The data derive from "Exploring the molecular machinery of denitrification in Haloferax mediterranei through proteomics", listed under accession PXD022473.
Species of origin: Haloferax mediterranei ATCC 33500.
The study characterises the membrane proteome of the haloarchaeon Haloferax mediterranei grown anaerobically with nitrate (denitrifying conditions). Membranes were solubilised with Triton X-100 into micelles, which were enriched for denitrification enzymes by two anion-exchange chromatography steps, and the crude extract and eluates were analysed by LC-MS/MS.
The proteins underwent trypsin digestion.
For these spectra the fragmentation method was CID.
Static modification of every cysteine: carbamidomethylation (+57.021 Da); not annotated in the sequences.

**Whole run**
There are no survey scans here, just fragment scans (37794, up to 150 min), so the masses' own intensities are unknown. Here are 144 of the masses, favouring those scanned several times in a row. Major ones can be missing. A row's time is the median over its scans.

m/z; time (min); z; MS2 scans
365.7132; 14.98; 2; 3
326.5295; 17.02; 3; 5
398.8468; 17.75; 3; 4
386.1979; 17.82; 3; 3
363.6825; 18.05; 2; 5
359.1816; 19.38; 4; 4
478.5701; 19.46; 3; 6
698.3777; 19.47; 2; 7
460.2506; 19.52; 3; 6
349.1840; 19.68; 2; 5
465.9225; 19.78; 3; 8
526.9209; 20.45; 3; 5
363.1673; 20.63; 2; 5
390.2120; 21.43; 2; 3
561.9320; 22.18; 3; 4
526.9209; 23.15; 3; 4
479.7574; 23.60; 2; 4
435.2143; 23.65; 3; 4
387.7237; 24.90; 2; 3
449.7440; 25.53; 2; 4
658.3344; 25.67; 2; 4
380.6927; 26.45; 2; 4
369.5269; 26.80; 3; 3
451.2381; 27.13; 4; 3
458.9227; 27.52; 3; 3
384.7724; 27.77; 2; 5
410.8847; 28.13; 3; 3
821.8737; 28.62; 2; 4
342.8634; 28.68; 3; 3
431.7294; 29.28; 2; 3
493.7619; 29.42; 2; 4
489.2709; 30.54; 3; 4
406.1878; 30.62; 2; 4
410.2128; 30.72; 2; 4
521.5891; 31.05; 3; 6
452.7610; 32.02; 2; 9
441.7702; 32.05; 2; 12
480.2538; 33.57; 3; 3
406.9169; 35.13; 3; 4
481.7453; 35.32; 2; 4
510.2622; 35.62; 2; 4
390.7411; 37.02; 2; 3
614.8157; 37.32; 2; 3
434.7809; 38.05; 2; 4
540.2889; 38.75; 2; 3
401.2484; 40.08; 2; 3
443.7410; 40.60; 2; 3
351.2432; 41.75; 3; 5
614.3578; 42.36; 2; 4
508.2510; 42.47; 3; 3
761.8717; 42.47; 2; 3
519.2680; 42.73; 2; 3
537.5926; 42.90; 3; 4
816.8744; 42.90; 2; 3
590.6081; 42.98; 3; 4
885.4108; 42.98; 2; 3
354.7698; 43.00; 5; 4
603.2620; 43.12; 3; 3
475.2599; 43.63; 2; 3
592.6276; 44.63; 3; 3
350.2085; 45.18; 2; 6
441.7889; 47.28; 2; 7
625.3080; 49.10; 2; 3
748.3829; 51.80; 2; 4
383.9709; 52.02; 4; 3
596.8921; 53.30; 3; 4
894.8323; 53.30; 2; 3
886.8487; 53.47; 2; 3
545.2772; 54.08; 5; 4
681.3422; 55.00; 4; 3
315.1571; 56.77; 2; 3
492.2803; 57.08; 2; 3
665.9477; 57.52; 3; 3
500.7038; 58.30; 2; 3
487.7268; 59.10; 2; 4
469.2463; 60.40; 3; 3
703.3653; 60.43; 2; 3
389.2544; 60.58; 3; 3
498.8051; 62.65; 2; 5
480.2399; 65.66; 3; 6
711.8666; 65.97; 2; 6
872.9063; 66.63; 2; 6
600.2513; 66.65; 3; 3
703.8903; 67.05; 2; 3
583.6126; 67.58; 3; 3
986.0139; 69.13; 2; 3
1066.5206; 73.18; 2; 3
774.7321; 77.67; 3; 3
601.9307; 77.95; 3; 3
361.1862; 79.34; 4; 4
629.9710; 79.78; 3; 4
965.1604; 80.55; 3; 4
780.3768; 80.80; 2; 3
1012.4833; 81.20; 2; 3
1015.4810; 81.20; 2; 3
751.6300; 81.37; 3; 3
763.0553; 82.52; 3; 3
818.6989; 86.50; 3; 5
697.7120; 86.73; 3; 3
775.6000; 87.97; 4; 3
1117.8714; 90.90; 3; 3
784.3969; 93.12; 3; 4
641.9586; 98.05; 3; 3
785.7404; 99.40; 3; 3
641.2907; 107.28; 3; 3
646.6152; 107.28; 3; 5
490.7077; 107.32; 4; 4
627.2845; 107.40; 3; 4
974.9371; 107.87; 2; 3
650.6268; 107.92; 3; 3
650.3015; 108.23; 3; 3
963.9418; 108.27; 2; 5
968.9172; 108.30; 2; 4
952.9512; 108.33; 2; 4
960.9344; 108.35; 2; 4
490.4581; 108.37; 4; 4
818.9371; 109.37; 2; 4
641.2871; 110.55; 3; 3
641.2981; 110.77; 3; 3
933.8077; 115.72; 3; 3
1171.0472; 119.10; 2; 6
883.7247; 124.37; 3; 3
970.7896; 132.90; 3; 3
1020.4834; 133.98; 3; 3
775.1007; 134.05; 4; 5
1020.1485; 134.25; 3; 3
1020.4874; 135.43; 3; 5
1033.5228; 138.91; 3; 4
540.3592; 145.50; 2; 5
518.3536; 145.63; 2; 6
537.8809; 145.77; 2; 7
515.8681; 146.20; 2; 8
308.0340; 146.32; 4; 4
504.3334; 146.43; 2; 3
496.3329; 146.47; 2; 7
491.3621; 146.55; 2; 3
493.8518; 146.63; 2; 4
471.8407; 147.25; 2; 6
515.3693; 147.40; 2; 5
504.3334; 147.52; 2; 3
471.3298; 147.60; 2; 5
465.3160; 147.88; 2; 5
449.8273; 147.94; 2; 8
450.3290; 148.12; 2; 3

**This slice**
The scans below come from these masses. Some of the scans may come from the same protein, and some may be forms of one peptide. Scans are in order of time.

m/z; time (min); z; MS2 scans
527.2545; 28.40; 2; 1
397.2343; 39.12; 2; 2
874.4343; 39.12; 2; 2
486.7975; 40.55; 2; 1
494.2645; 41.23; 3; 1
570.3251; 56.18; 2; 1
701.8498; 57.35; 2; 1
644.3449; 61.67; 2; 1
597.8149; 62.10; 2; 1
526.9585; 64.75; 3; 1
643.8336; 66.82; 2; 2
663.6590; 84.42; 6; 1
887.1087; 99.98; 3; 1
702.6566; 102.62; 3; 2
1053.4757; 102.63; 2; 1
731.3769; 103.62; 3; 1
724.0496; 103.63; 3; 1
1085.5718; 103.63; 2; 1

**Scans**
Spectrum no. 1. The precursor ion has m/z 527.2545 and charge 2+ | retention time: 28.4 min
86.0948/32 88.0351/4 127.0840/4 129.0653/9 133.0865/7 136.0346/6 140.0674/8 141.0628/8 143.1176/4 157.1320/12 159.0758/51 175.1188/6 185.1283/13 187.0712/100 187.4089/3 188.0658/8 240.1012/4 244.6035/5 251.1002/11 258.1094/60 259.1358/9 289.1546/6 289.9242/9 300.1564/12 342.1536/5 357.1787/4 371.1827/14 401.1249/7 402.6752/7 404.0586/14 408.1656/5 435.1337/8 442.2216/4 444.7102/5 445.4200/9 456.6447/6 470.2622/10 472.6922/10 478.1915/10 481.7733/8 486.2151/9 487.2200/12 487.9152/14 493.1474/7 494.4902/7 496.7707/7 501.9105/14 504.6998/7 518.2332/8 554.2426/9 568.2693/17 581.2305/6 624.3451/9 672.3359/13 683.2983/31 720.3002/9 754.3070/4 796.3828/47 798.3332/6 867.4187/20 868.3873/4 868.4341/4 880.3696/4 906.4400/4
Suggested sequence: DAALDYETR [90%]
Source protein: Enoyl-CoA hydratase (paaG, I3R4L1)
Explained peaks: {"175.1188": "y1", "568.2693": "y4", "683.2983": "y5", "342.1536": "y5^2+", "796.3828": "y6", "867.4187": "y7", "187.0712": "b2", "258.1094": "b3", "486.2151": "b5", "159.0758": "a2", "157.1320": "AL-28 internal", "185.1283": "AL internal", "300.1564": "ALD internal", "86.0948": "immonium L/I"}

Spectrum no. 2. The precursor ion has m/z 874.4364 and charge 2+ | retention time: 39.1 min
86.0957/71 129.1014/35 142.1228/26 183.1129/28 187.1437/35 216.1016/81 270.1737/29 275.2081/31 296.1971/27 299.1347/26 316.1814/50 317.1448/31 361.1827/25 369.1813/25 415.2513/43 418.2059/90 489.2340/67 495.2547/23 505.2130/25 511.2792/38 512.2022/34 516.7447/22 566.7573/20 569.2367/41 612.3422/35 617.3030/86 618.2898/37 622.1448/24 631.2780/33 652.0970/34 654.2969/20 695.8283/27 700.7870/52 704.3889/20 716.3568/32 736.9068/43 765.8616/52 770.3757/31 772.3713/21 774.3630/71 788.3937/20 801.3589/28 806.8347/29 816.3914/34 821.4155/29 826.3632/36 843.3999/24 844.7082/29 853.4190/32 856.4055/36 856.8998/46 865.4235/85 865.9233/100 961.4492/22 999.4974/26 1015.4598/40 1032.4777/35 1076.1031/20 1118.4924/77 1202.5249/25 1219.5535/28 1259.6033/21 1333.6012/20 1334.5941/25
Suggested sequence: VTLTNTSDEAVQAGEGR [90%]
Source protein: Lipoprotein (HFX_6205, I3RAR8)
Explained peaks: {"361.1827": "y3", "418.2059": "y4", "489.2340": "y5", "617.3030": "y6", "716.3568": "y7", "1118.4924": "y11", "1219.5535": "y12", "1333.6012": "y13", "774.3630": "y15^2+", "415.2513": "b4", "961.4492": "b9", "1032.4777": "b10", "1259.6033": "b12", "770.3757": "y8-17", "1202.5249": "y12-17", "765.8616": "y15-17^2+", "816.3914": "y16-17^2+", "183.1129": "b2-18", "296.1971": "b3-18", "511.2792": "b5-18", "612.3422": "b6-18", "1015.4598": "b10-17", "865.4235": "p-18^2+", "865.9233": "p-17^2+", "299.1347": "TNT-18 internal", "317.1448": "TNT internal", "86.0957": "immonium L/I", "1334.5941": "y13 isotope"}

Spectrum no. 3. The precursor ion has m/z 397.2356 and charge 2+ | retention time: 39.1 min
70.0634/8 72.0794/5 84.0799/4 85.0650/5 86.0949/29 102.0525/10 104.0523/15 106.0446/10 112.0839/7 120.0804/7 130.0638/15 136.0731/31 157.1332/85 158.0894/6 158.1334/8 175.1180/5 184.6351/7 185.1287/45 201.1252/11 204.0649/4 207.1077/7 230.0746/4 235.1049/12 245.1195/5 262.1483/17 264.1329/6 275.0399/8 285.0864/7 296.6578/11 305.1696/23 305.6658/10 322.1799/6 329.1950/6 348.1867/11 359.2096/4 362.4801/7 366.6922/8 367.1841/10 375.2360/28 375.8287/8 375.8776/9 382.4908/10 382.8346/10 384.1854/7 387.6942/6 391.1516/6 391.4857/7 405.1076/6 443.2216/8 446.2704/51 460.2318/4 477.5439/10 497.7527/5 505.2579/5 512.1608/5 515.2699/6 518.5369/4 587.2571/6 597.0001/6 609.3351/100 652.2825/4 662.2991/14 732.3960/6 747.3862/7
Suggested sequence: ALYALSR [99%]
Source protein: Amino acid permease (BM92_17130, M0IKV0)
Explained peaks: {"175.1180": "y1", "262.1483": "y2", "375.2360": "y3", "446.2704": "y4", "609.3351": "y5", "305.1696": "y5^2+", "185.1287": "b2", "348.1867": "b3", "158.0894": "y1-17", "296.6578": "y5-17^2+", "157.1332": "a2", "235.1049": "YA internal", "86.0949": "immonium L/I", "136.0731": "immonium Y"}

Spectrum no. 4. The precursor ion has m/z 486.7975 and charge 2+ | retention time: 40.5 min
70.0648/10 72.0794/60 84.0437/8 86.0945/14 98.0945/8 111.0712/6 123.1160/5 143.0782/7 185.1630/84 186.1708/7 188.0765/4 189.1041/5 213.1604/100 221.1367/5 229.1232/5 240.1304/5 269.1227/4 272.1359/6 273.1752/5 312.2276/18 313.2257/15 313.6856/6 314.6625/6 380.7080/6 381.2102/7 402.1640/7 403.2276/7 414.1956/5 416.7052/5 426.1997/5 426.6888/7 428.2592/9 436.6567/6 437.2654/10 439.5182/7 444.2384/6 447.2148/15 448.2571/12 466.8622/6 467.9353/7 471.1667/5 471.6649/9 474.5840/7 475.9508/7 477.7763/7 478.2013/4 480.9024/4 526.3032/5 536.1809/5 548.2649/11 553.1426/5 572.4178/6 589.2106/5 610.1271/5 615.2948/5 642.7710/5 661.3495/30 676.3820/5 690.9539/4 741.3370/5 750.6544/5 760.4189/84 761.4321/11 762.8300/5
Suggested sequence: VLVLTGAGDK [85%]
Source protein: Enoyl-CoA hydratase (paaG, I3R4L1)
Explained peaks: {"447.2148": "y5", "548.2649": "y6", "661.3495": "y7", "760.4189": "y8", "380.7080": "y8^2+", "213.1604": "b2", "312.2276": "b3", "185.1630": "a2", "72.0794": "immonium V", "86.0945": "immonium L/I"}

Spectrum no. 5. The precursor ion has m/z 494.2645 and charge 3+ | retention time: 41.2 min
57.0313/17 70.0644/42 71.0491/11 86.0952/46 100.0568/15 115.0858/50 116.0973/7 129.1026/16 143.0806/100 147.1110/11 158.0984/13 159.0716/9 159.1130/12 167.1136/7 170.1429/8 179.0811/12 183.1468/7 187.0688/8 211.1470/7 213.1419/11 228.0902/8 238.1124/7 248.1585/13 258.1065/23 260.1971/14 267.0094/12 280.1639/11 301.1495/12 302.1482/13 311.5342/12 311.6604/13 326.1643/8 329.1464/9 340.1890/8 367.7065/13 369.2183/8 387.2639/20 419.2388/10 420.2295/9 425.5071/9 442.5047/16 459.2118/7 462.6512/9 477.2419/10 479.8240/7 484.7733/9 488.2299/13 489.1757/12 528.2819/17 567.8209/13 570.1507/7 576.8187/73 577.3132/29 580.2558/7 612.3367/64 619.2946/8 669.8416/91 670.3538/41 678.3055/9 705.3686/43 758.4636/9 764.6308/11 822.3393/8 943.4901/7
Suggested sequence: AADAPIEHSIEVTK [99%]
Source protein: Lipoprotein (HFX_6205, I3RAR8)
Explained peaks: {"147.1110": "y1", "248.1585": "y2", "528.2819": "y9^2+", "576.8187": "y10^2+", "612.3367": "y11^2+", "669.8416": "y12^2+", "705.3686": "y13^2+", "143.0806": "b2", "258.1065": "b3", "329.1464": "b4", "129.1026": "y1-18", "567.8209": "y10-18^2+", "115.0858": "a2", "301.1495": "a4", "187.0688": "AD internal", "477.2419": "PIEH internal", "70.0644": "immonium P", "86.0952": "immonium L/I"}

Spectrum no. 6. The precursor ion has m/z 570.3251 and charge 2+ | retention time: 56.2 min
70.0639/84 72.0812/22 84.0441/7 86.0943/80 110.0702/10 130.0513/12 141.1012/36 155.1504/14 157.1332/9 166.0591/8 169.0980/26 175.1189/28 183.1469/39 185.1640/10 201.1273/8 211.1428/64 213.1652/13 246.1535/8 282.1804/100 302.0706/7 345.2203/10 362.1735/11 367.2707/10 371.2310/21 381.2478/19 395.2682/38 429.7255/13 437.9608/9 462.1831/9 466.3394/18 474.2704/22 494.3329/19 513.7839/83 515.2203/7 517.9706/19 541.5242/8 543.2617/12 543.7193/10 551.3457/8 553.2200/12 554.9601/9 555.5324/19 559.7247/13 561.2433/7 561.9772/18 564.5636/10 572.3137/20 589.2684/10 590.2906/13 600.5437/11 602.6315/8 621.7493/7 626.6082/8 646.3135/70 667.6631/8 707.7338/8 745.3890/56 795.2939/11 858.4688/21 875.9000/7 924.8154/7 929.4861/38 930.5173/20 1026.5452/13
Suggested sequence: LPALVGDEVAR [99%]
Source protein: Enoyl-CoA hydratase (paaG, I3R4L1)
Explained peaks: {"175.1189": "y1", "246.1535": "y2", "345.2203": "y3", "474.2704": "y4", "646.3135": "y6", "745.3890": "y7", "858.4688": "y8", "1026.5452": "y10", "513.7839": "y10^2+", "211.1428": "b2", "282.1804": "b3", "395.2682": "b4", "494.3329": "b5", "551.3457": "b6", "183.1469": "a2", "367.2707": "a4", "466.3394": "a5", "141.1012": "PA-28 internal", "169.0980": "PA internal", "381.2478": "PALV internal", "70.0639": "immonium P", "72.0812": "immonium V", "84.0441": "immonium E-18", "86.0943": "immonium L/I"}

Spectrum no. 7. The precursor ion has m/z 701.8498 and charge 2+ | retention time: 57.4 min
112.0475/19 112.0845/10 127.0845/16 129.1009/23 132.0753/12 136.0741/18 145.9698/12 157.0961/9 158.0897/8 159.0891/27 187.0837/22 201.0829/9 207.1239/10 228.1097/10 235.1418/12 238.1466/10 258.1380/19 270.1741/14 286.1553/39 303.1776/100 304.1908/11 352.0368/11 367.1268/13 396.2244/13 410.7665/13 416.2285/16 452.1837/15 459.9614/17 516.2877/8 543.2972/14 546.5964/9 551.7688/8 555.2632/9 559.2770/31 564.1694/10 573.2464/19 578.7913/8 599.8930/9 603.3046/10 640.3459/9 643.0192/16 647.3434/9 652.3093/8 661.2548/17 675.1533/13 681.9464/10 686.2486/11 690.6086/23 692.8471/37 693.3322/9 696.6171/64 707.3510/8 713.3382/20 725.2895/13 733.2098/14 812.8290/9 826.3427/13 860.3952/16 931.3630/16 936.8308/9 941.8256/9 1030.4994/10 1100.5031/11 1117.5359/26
Suggested sequence: VWSGLFGTHDQR [99%]
Source protein: Enoyl-CoA hydratase (paaG, I3R4L1)
Explained peaks: {"303.1776": "y2", "555.2632": "y4", "713.3382": "y6", "860.3952": "y7", "1030.4994": "y9", "1117.5359": "y10", "559.2770": "y10^2+", "652.3093": "y11^2+", "286.1553": "b2", "543.2972": "b5", "1100.5031": "b10", "158.0897": "y1-17", "692.8471": "p-18^2+", "693.3322": "p-17^2+", "159.0891": "immonium W"}

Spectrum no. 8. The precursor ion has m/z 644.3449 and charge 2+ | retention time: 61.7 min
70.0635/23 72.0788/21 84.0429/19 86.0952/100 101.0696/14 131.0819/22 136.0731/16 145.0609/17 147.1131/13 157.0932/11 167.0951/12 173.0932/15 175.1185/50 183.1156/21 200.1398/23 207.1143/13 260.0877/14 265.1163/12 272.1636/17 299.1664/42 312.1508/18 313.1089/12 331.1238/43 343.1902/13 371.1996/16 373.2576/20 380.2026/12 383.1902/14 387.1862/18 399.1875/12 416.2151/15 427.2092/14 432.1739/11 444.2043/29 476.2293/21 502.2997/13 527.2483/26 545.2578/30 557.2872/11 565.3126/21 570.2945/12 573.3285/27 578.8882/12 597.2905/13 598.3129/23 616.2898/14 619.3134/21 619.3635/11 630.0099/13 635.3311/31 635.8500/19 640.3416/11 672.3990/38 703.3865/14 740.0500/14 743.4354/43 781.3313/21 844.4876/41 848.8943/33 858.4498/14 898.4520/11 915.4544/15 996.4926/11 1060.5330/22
Suggested sequence: ASGDLTAVAEVVR [90%]
Source protein: PaaI family thioesterase (C439_11273, M0IV31)
Explained peaks: {"175.1185": "y1", "373.2576": "y3", "502.2997": "y4", "573.3285": "y5", "672.3990": "y6", "743.4354": "y7", "844.4876": "y8", "565.3126": "y11^2+", "331.1238": "b4", "444.2043": "b5", "545.2578": "b6", "616.2898": "b7", "915.4544": "b10", "313.1089": "b4-18", "527.2483": "b6-18", "996.4926": "b11-18", "131.0819": "a2", "416.2151": "a5", "635.3311": "p-18^2+", "145.0609": "SG internal", "173.0932": "TA internal", "260.0877": "SGD internal", "387.1862": "GDLT internal", "72.0788": "immonium V", "84.0429": "immonium E-18", "86.0952": "immonium L/I"}

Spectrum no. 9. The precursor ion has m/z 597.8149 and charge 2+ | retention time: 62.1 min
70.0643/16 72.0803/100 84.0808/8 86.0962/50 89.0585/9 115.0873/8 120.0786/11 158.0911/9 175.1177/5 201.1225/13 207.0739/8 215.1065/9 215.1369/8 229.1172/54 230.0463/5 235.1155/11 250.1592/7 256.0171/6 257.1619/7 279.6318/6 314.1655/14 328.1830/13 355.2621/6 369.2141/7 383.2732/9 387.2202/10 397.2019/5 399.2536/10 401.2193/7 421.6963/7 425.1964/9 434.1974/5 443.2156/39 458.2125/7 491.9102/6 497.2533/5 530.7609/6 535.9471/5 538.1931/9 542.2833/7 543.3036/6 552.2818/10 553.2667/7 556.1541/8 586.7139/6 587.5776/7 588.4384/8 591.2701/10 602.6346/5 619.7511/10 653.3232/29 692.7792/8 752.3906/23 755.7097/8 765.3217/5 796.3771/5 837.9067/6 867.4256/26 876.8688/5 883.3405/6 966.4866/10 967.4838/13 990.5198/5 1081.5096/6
Suggested sequence: LDVDVTTFER [90%]
Source protein: SAM-dependent methlyltransferase (gcd14, I3R4K7)
Explained peaks: {"175.1177": "y1", "552.2818": "y4", "653.3232": "y5", "752.3906": "y6", "867.4256": "y7", "966.4866": "y8", "1081.5096": "y9", "229.1172": "b2", "328.1830": "b3", "443.2156": "b4", "542.2833": "b5", "158.0911": "y1-17", "434.1974": "y3-17", "425.1964": "b4-18", "201.1225": "a2", "72.0803": "immonium V", "86.0962": "immonium L/I", "120.0786": "immonium F"}

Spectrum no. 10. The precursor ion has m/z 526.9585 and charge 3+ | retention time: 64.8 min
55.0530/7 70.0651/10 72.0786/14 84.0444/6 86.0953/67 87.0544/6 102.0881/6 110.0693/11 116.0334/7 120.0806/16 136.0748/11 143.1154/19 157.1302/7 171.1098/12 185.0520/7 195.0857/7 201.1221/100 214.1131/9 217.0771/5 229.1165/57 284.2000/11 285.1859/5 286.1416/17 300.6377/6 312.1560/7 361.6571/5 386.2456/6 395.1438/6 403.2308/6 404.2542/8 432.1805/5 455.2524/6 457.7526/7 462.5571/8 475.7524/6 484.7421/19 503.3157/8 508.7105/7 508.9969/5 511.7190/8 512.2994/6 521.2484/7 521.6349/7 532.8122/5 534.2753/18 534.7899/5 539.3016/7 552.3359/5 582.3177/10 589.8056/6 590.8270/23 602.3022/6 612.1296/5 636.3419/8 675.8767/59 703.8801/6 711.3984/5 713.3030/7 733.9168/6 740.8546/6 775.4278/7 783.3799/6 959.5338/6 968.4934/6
Suggested sequence: DIGLIVGHTGIAAGER [90%]
Source protein: SAM-dependent methlyltransferase (gcd14, I3R4K7)
Explained peaks: {"968.4934": "y10", "484.7421": "y10^2+", "534.2753": "y11^2+", "590.8270": "y12^2+", "675.8767": "y14^2+", "229.1165": "b2", "286.1416": "b3", "512.2994": "b5", "403.2308": "b8^2+", "475.7524": "y10-18^2+", "582.3177": "y12-17^2+", "201.1221": "a2", "195.0857": "GH internal", "72.0786": "immonium V", "84.0444": "immonium E-18", "86.0953": "immonium L/I", "110.0693": "immonium H"}

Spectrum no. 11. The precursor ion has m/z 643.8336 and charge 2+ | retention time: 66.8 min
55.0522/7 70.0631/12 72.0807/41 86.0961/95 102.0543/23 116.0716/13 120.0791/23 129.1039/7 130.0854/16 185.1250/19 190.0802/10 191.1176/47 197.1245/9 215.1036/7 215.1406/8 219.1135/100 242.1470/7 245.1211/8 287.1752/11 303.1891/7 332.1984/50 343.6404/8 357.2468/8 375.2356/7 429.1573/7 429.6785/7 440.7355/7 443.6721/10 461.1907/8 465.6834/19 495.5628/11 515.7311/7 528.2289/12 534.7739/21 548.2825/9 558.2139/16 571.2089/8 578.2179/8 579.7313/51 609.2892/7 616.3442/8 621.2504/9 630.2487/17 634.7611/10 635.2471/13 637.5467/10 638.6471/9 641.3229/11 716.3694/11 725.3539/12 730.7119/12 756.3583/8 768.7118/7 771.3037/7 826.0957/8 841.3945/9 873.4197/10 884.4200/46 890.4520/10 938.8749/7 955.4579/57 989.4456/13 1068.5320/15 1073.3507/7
Suggested sequence: AFIAGADISYMK [90%]
Source protein: Enoyl-CoA hydratase (paaG, I3R4L1)
Explained peaks: {"756.3583": "y6", "884.4200": "y8", "955.4579": "y9", "1068.5320": "y10", "534.7739": "y10^2+", "219.1135": "b2", "332.1984": "b3", "129.1039": "y1-18", "130.0854": "y1-17", "191.1176": "a2", "86.0961": "immonium L/I", "120.0791": "immonium F"}

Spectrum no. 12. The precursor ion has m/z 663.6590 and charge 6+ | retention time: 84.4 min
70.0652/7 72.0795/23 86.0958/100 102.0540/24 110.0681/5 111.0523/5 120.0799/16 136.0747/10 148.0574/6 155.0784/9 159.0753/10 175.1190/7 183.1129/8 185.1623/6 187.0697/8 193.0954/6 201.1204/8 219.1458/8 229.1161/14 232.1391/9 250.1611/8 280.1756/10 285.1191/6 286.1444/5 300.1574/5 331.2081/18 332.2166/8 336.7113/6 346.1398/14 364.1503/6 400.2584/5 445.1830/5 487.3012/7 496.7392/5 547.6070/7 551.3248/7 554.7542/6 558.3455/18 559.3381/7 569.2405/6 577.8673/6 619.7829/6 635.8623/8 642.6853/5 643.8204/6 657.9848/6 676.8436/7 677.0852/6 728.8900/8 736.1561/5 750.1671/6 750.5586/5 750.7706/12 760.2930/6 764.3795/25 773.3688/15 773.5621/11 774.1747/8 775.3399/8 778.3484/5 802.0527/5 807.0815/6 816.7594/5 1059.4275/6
Suggested sequence: IDASDAHEYGIVGEVVAHDQLDSHVDDLTSDLASKPR isolated at M+2 [60%]
Source protein: Enoyl-CoA hydratase (paaG, I3R4L1), if the peptide is right
Explained peaks: {"175.1190": "y1", "487.3012": "y4", "558.3455": "y5", "547.6070": "y15^3+", "807.0815": "y22^3+", "229.1161": "b2", "300.1574": "b3", "1059.4275": "b10", "201.1204": "a2", "400.2584": "LASK internal", "70.0652": "immonium P", "72.0795": "immonium V", "86.0958": "immonium L/I", "102.0540": "immonium E", "136.0747": "immonium Y"}

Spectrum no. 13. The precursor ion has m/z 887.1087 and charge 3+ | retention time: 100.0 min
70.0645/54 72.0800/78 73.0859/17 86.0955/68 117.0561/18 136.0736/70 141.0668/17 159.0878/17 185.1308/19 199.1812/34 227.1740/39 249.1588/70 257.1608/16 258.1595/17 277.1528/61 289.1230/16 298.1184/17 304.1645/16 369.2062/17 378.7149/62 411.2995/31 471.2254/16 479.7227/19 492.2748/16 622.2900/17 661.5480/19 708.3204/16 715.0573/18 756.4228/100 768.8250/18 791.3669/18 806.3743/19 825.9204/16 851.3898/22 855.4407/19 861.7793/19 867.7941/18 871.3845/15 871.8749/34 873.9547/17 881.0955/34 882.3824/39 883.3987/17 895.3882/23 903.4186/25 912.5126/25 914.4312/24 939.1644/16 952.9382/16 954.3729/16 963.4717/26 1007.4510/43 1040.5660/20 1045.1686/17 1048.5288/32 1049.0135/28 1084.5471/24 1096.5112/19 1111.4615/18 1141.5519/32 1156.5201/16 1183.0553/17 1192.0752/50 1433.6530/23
Suggested sequence: unassigned

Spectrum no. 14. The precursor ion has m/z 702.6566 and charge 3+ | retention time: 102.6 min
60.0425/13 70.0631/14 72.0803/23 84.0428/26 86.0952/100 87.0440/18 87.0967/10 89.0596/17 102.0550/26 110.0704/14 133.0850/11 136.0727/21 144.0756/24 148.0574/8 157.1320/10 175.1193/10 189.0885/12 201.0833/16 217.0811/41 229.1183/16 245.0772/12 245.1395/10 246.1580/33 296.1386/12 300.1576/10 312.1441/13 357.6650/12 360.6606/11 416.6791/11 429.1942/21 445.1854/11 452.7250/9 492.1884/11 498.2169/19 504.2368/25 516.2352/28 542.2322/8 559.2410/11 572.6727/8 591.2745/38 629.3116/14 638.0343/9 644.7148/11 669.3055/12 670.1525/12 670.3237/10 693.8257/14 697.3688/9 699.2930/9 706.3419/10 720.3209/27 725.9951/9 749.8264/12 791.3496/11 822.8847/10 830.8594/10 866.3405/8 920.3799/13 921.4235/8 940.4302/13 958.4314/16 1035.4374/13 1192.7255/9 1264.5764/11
Suggested sequence: DTLDALEEALDEAESEEAR [99%]
Source protein: Enoyl-CoA hydratase (paaG, I3R4L1)
Explained peaks: {"175.1193": "y1", "246.1580": "y2", "504.2368": "y4", "591.2745": "y5", "296.1386": "y5^2+", "720.3209": "y6", "360.6606": "y6^2+", "791.3496": "y7", "920.3799": "y8", "1035.4374": "y9", "217.0811": "b2", "445.1854": "b4", "516.2352": "b5", "629.3116": "b6", "958.4314": "b9", "498.2169": "b5-18", "940.4302": "b9-18", "189.0885": "a2", "229.1183": "LD internal", "245.0772": "DE internal", "429.1942": "DALE internal", "84.0428": "immonium E-18", "86.0952": "immonium L/I", "102.0550": "immonium E"}

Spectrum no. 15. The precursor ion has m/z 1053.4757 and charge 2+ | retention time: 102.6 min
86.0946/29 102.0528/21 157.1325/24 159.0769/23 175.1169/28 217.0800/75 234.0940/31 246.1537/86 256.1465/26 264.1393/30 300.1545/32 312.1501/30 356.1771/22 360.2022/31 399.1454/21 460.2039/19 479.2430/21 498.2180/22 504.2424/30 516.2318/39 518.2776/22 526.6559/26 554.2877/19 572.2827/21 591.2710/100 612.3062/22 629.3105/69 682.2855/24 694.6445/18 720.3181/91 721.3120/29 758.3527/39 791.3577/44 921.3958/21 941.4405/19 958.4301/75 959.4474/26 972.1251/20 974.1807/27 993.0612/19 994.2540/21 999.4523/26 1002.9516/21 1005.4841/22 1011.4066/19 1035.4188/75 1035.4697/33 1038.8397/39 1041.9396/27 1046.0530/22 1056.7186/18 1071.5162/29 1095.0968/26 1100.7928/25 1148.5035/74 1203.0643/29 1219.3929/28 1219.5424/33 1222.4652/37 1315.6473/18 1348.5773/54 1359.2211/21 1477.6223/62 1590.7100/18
The same neutral mass as scan 14, in a different charge state and at about the same time. The peaks in common include that scan's b9, y1, y2, y4, y5, y6, y7 and y9.
Suggested sequence: DTLDALEEALDEAESEEAR [99%]
Source protein: Enoyl-CoA hydratase (paaG, I3R4L1)
Explained peaks: {"175.1169": "y1", "246.1537": "y2", "504.2424": "y4", "591.2710": "y5", "720.3181": "y6", "791.3577": "y7", "1035.4188": "y9", "1148.5035": "y10", "1219.5424": "y11", "1348.5773": "y12", "1477.6223": "y13", "1590.7100": "y14", "217.0800": "b2", "516.2318": "b5", "629.3105": "b6", "758.3527": "b7", "958.4301": "b9", "1071.5162": "b10", "312.1501": "b3-18", "498.2180": "b5-18", "300.1545": "LDA internal", "86.0946": "immonium L/I"}

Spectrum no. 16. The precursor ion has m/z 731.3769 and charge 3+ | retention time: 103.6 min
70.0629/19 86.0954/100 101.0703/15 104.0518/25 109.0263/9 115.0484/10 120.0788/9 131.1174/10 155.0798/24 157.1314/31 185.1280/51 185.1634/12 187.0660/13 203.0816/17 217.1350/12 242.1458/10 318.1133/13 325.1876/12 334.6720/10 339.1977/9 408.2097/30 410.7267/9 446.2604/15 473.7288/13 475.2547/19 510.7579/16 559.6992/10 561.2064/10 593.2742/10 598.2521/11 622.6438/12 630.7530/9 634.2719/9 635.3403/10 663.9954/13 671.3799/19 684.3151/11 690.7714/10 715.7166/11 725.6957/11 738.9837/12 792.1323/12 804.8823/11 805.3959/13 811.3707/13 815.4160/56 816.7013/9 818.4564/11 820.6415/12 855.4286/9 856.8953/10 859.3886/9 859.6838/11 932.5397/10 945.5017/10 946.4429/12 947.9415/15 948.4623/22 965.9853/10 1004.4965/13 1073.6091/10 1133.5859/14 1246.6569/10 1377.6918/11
Suggested sequence: ALLGQTEIDLGIMPGWGGSVR, carrying a sodium ion in place of a proton (+21.982 Da) at an undetermined site [40%]
Source protein: Enoyl-CoA hydratase (paaG, I3R4L1), if the peptide is right
Explained peaks: {"475.2547": "y5", "815.4160": "y8", "408.2097": "y8^2+", "946.4429": "y9", "473.7288": "y9^2+", "804.8823": "y15^2+", "855.4286": "y16^2+", "947.9415": "y18^2+", "1004.4965": "y19^2+", "185.1280": "b2", "1133.5859": "b11", "1246.6569": "b12", "1377.6918": "b13", "157.1314": "a2", "725.6957": "p-17^3+", "115.0484": "GG internal", "155.0798": "PG internal", "70.0629": "immonium P", "86.0954": "immonium L/I", "101.0703": "immonium Q", "104.0518": "immonium M"}

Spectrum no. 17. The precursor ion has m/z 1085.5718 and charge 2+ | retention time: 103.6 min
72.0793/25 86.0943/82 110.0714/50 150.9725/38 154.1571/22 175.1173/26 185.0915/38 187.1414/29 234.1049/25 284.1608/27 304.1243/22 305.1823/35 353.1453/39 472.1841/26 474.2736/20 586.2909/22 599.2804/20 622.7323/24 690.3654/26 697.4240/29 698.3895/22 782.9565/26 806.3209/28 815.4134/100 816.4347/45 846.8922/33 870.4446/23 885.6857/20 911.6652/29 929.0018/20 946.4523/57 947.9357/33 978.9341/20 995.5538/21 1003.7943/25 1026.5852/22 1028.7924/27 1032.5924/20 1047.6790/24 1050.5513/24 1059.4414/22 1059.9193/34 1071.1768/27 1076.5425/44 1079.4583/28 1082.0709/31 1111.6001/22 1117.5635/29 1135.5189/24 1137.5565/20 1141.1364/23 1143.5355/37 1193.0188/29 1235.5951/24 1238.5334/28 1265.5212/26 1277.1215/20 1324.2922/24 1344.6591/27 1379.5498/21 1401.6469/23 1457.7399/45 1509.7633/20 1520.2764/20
Suggested sequence: ALLGQTEIDLGIMPGWGGSVR [90%]
Source protein: Enoyl-CoA hydratase (paaG, I3R4L1)
Explained peaks: {"175.1173": "y1", "815.4134": "y8", "946.4523": "y9", "1344.6591": "y13", "1457.7399": "y14", "1111.6001": "b11", "1509.7633": "b15", "1076.5425": "p-18^2+", "72.0793": "immonium V", "86.0943": "immonium L/I"}

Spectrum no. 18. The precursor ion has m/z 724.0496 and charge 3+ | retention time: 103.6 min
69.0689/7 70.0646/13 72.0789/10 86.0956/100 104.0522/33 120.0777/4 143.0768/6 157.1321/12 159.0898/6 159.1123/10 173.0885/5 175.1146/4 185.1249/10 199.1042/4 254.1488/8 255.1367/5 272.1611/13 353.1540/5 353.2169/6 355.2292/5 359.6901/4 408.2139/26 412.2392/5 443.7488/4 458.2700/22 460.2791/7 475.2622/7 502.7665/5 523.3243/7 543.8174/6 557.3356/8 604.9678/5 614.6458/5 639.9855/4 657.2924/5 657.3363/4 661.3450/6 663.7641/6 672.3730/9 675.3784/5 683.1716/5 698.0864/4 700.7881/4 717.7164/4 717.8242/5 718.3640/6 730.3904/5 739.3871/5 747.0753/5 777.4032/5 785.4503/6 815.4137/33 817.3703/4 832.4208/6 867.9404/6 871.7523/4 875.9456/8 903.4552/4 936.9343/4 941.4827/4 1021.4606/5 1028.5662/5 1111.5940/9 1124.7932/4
Suggested sequence: ALLGQTEIDLGIMPGWGGSVR [90%]
Source protein: Enoyl-CoA hydratase (paaG, I3R4L1)
Explained peaks: {"475.2622": "y5", "661.3450": "y6", "718.3640": "y7", "359.6901": "y7^2+", "815.4137": "y8", "408.2139": "y8^2+", "185.1249": "b2", "355.2292": "b4", "941.4827": "b9", "1111.5940": "b11", "157.1321": "a2", "70.0646": "immonium P", "72.0789": "immonium V", "86.0956": "immonium L/I", "104.0522": "immonium M", "159.0898": "immonium W"}

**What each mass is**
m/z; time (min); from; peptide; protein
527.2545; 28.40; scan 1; DAALDYETR; paaG
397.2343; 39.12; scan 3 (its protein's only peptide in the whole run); ALYALSR; Amino acid permease (M0IKV0) (rests on one peptide)
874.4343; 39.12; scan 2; VTLTNTSDEAVQAGEGR; Lipoprotein (I3RAR8)
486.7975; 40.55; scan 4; VLVLTGAGDK; paaG
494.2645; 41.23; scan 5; AADAPIEHSIEVTK; Lipoprotein (I3RAR8)
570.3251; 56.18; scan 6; LPALVGDEVAR; paaG
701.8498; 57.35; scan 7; VWSGLFGTHDQR; paaG
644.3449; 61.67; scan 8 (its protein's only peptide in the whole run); ASGDLTAVAEVVR; PaaI family thioesterase (M0IV31) (rests on one peptide)
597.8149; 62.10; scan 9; LDVDVTTFER; gcd14
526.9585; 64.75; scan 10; DIGLIVGHTGIAAGER; gcd14
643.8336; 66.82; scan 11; AFIAGADISYMK; paaG
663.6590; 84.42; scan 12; IDASDAHEYGIVGEVVAHDQLDSHVDDLTSDLASKPR isolated at M+2 (uncertain); paaG, if the peptide is right
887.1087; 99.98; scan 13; unknown; -
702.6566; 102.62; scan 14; DTLDALEEALDEAESEEAR; paaG
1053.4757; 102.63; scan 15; DTLDALEEALDEAESEEAR; paaG
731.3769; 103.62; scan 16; ALLGQTEIDLGIMPGWGGSVR, carrying a sodium ion in place of a proton (+21.982 Da) at an undetermined site (only a guess); paaG, if the peptide is right
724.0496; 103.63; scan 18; ALLGQTEIDLGIMPGWGGSVR; paaG
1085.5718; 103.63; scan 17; ALLGQTEIDLGIMPGWGGSVR; paaG

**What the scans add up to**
- Scans 1, 4, 6, 7, 11, 14, 15, 17 and 18: 7 peptides of Enoyl-CoA hydratase (paaG, I3R4L1). These scans cover residues 31-71, 127-158 and 222-242 of its 257 residues. Scans 12 and 16 may belong here too.
- Scans 2 and 5: 2 peptides of Lipoprotein (HFX_6205, I3RAR8). These scans cover residues 94-107 and 120-136 of its 242 residues.
- Scans 9 and 10: 2 peptides of SAM-dependent methlyltransferase (gcd14, I3R4K7). These scans cover residues 71-86 and 104-113 of its 241 residues.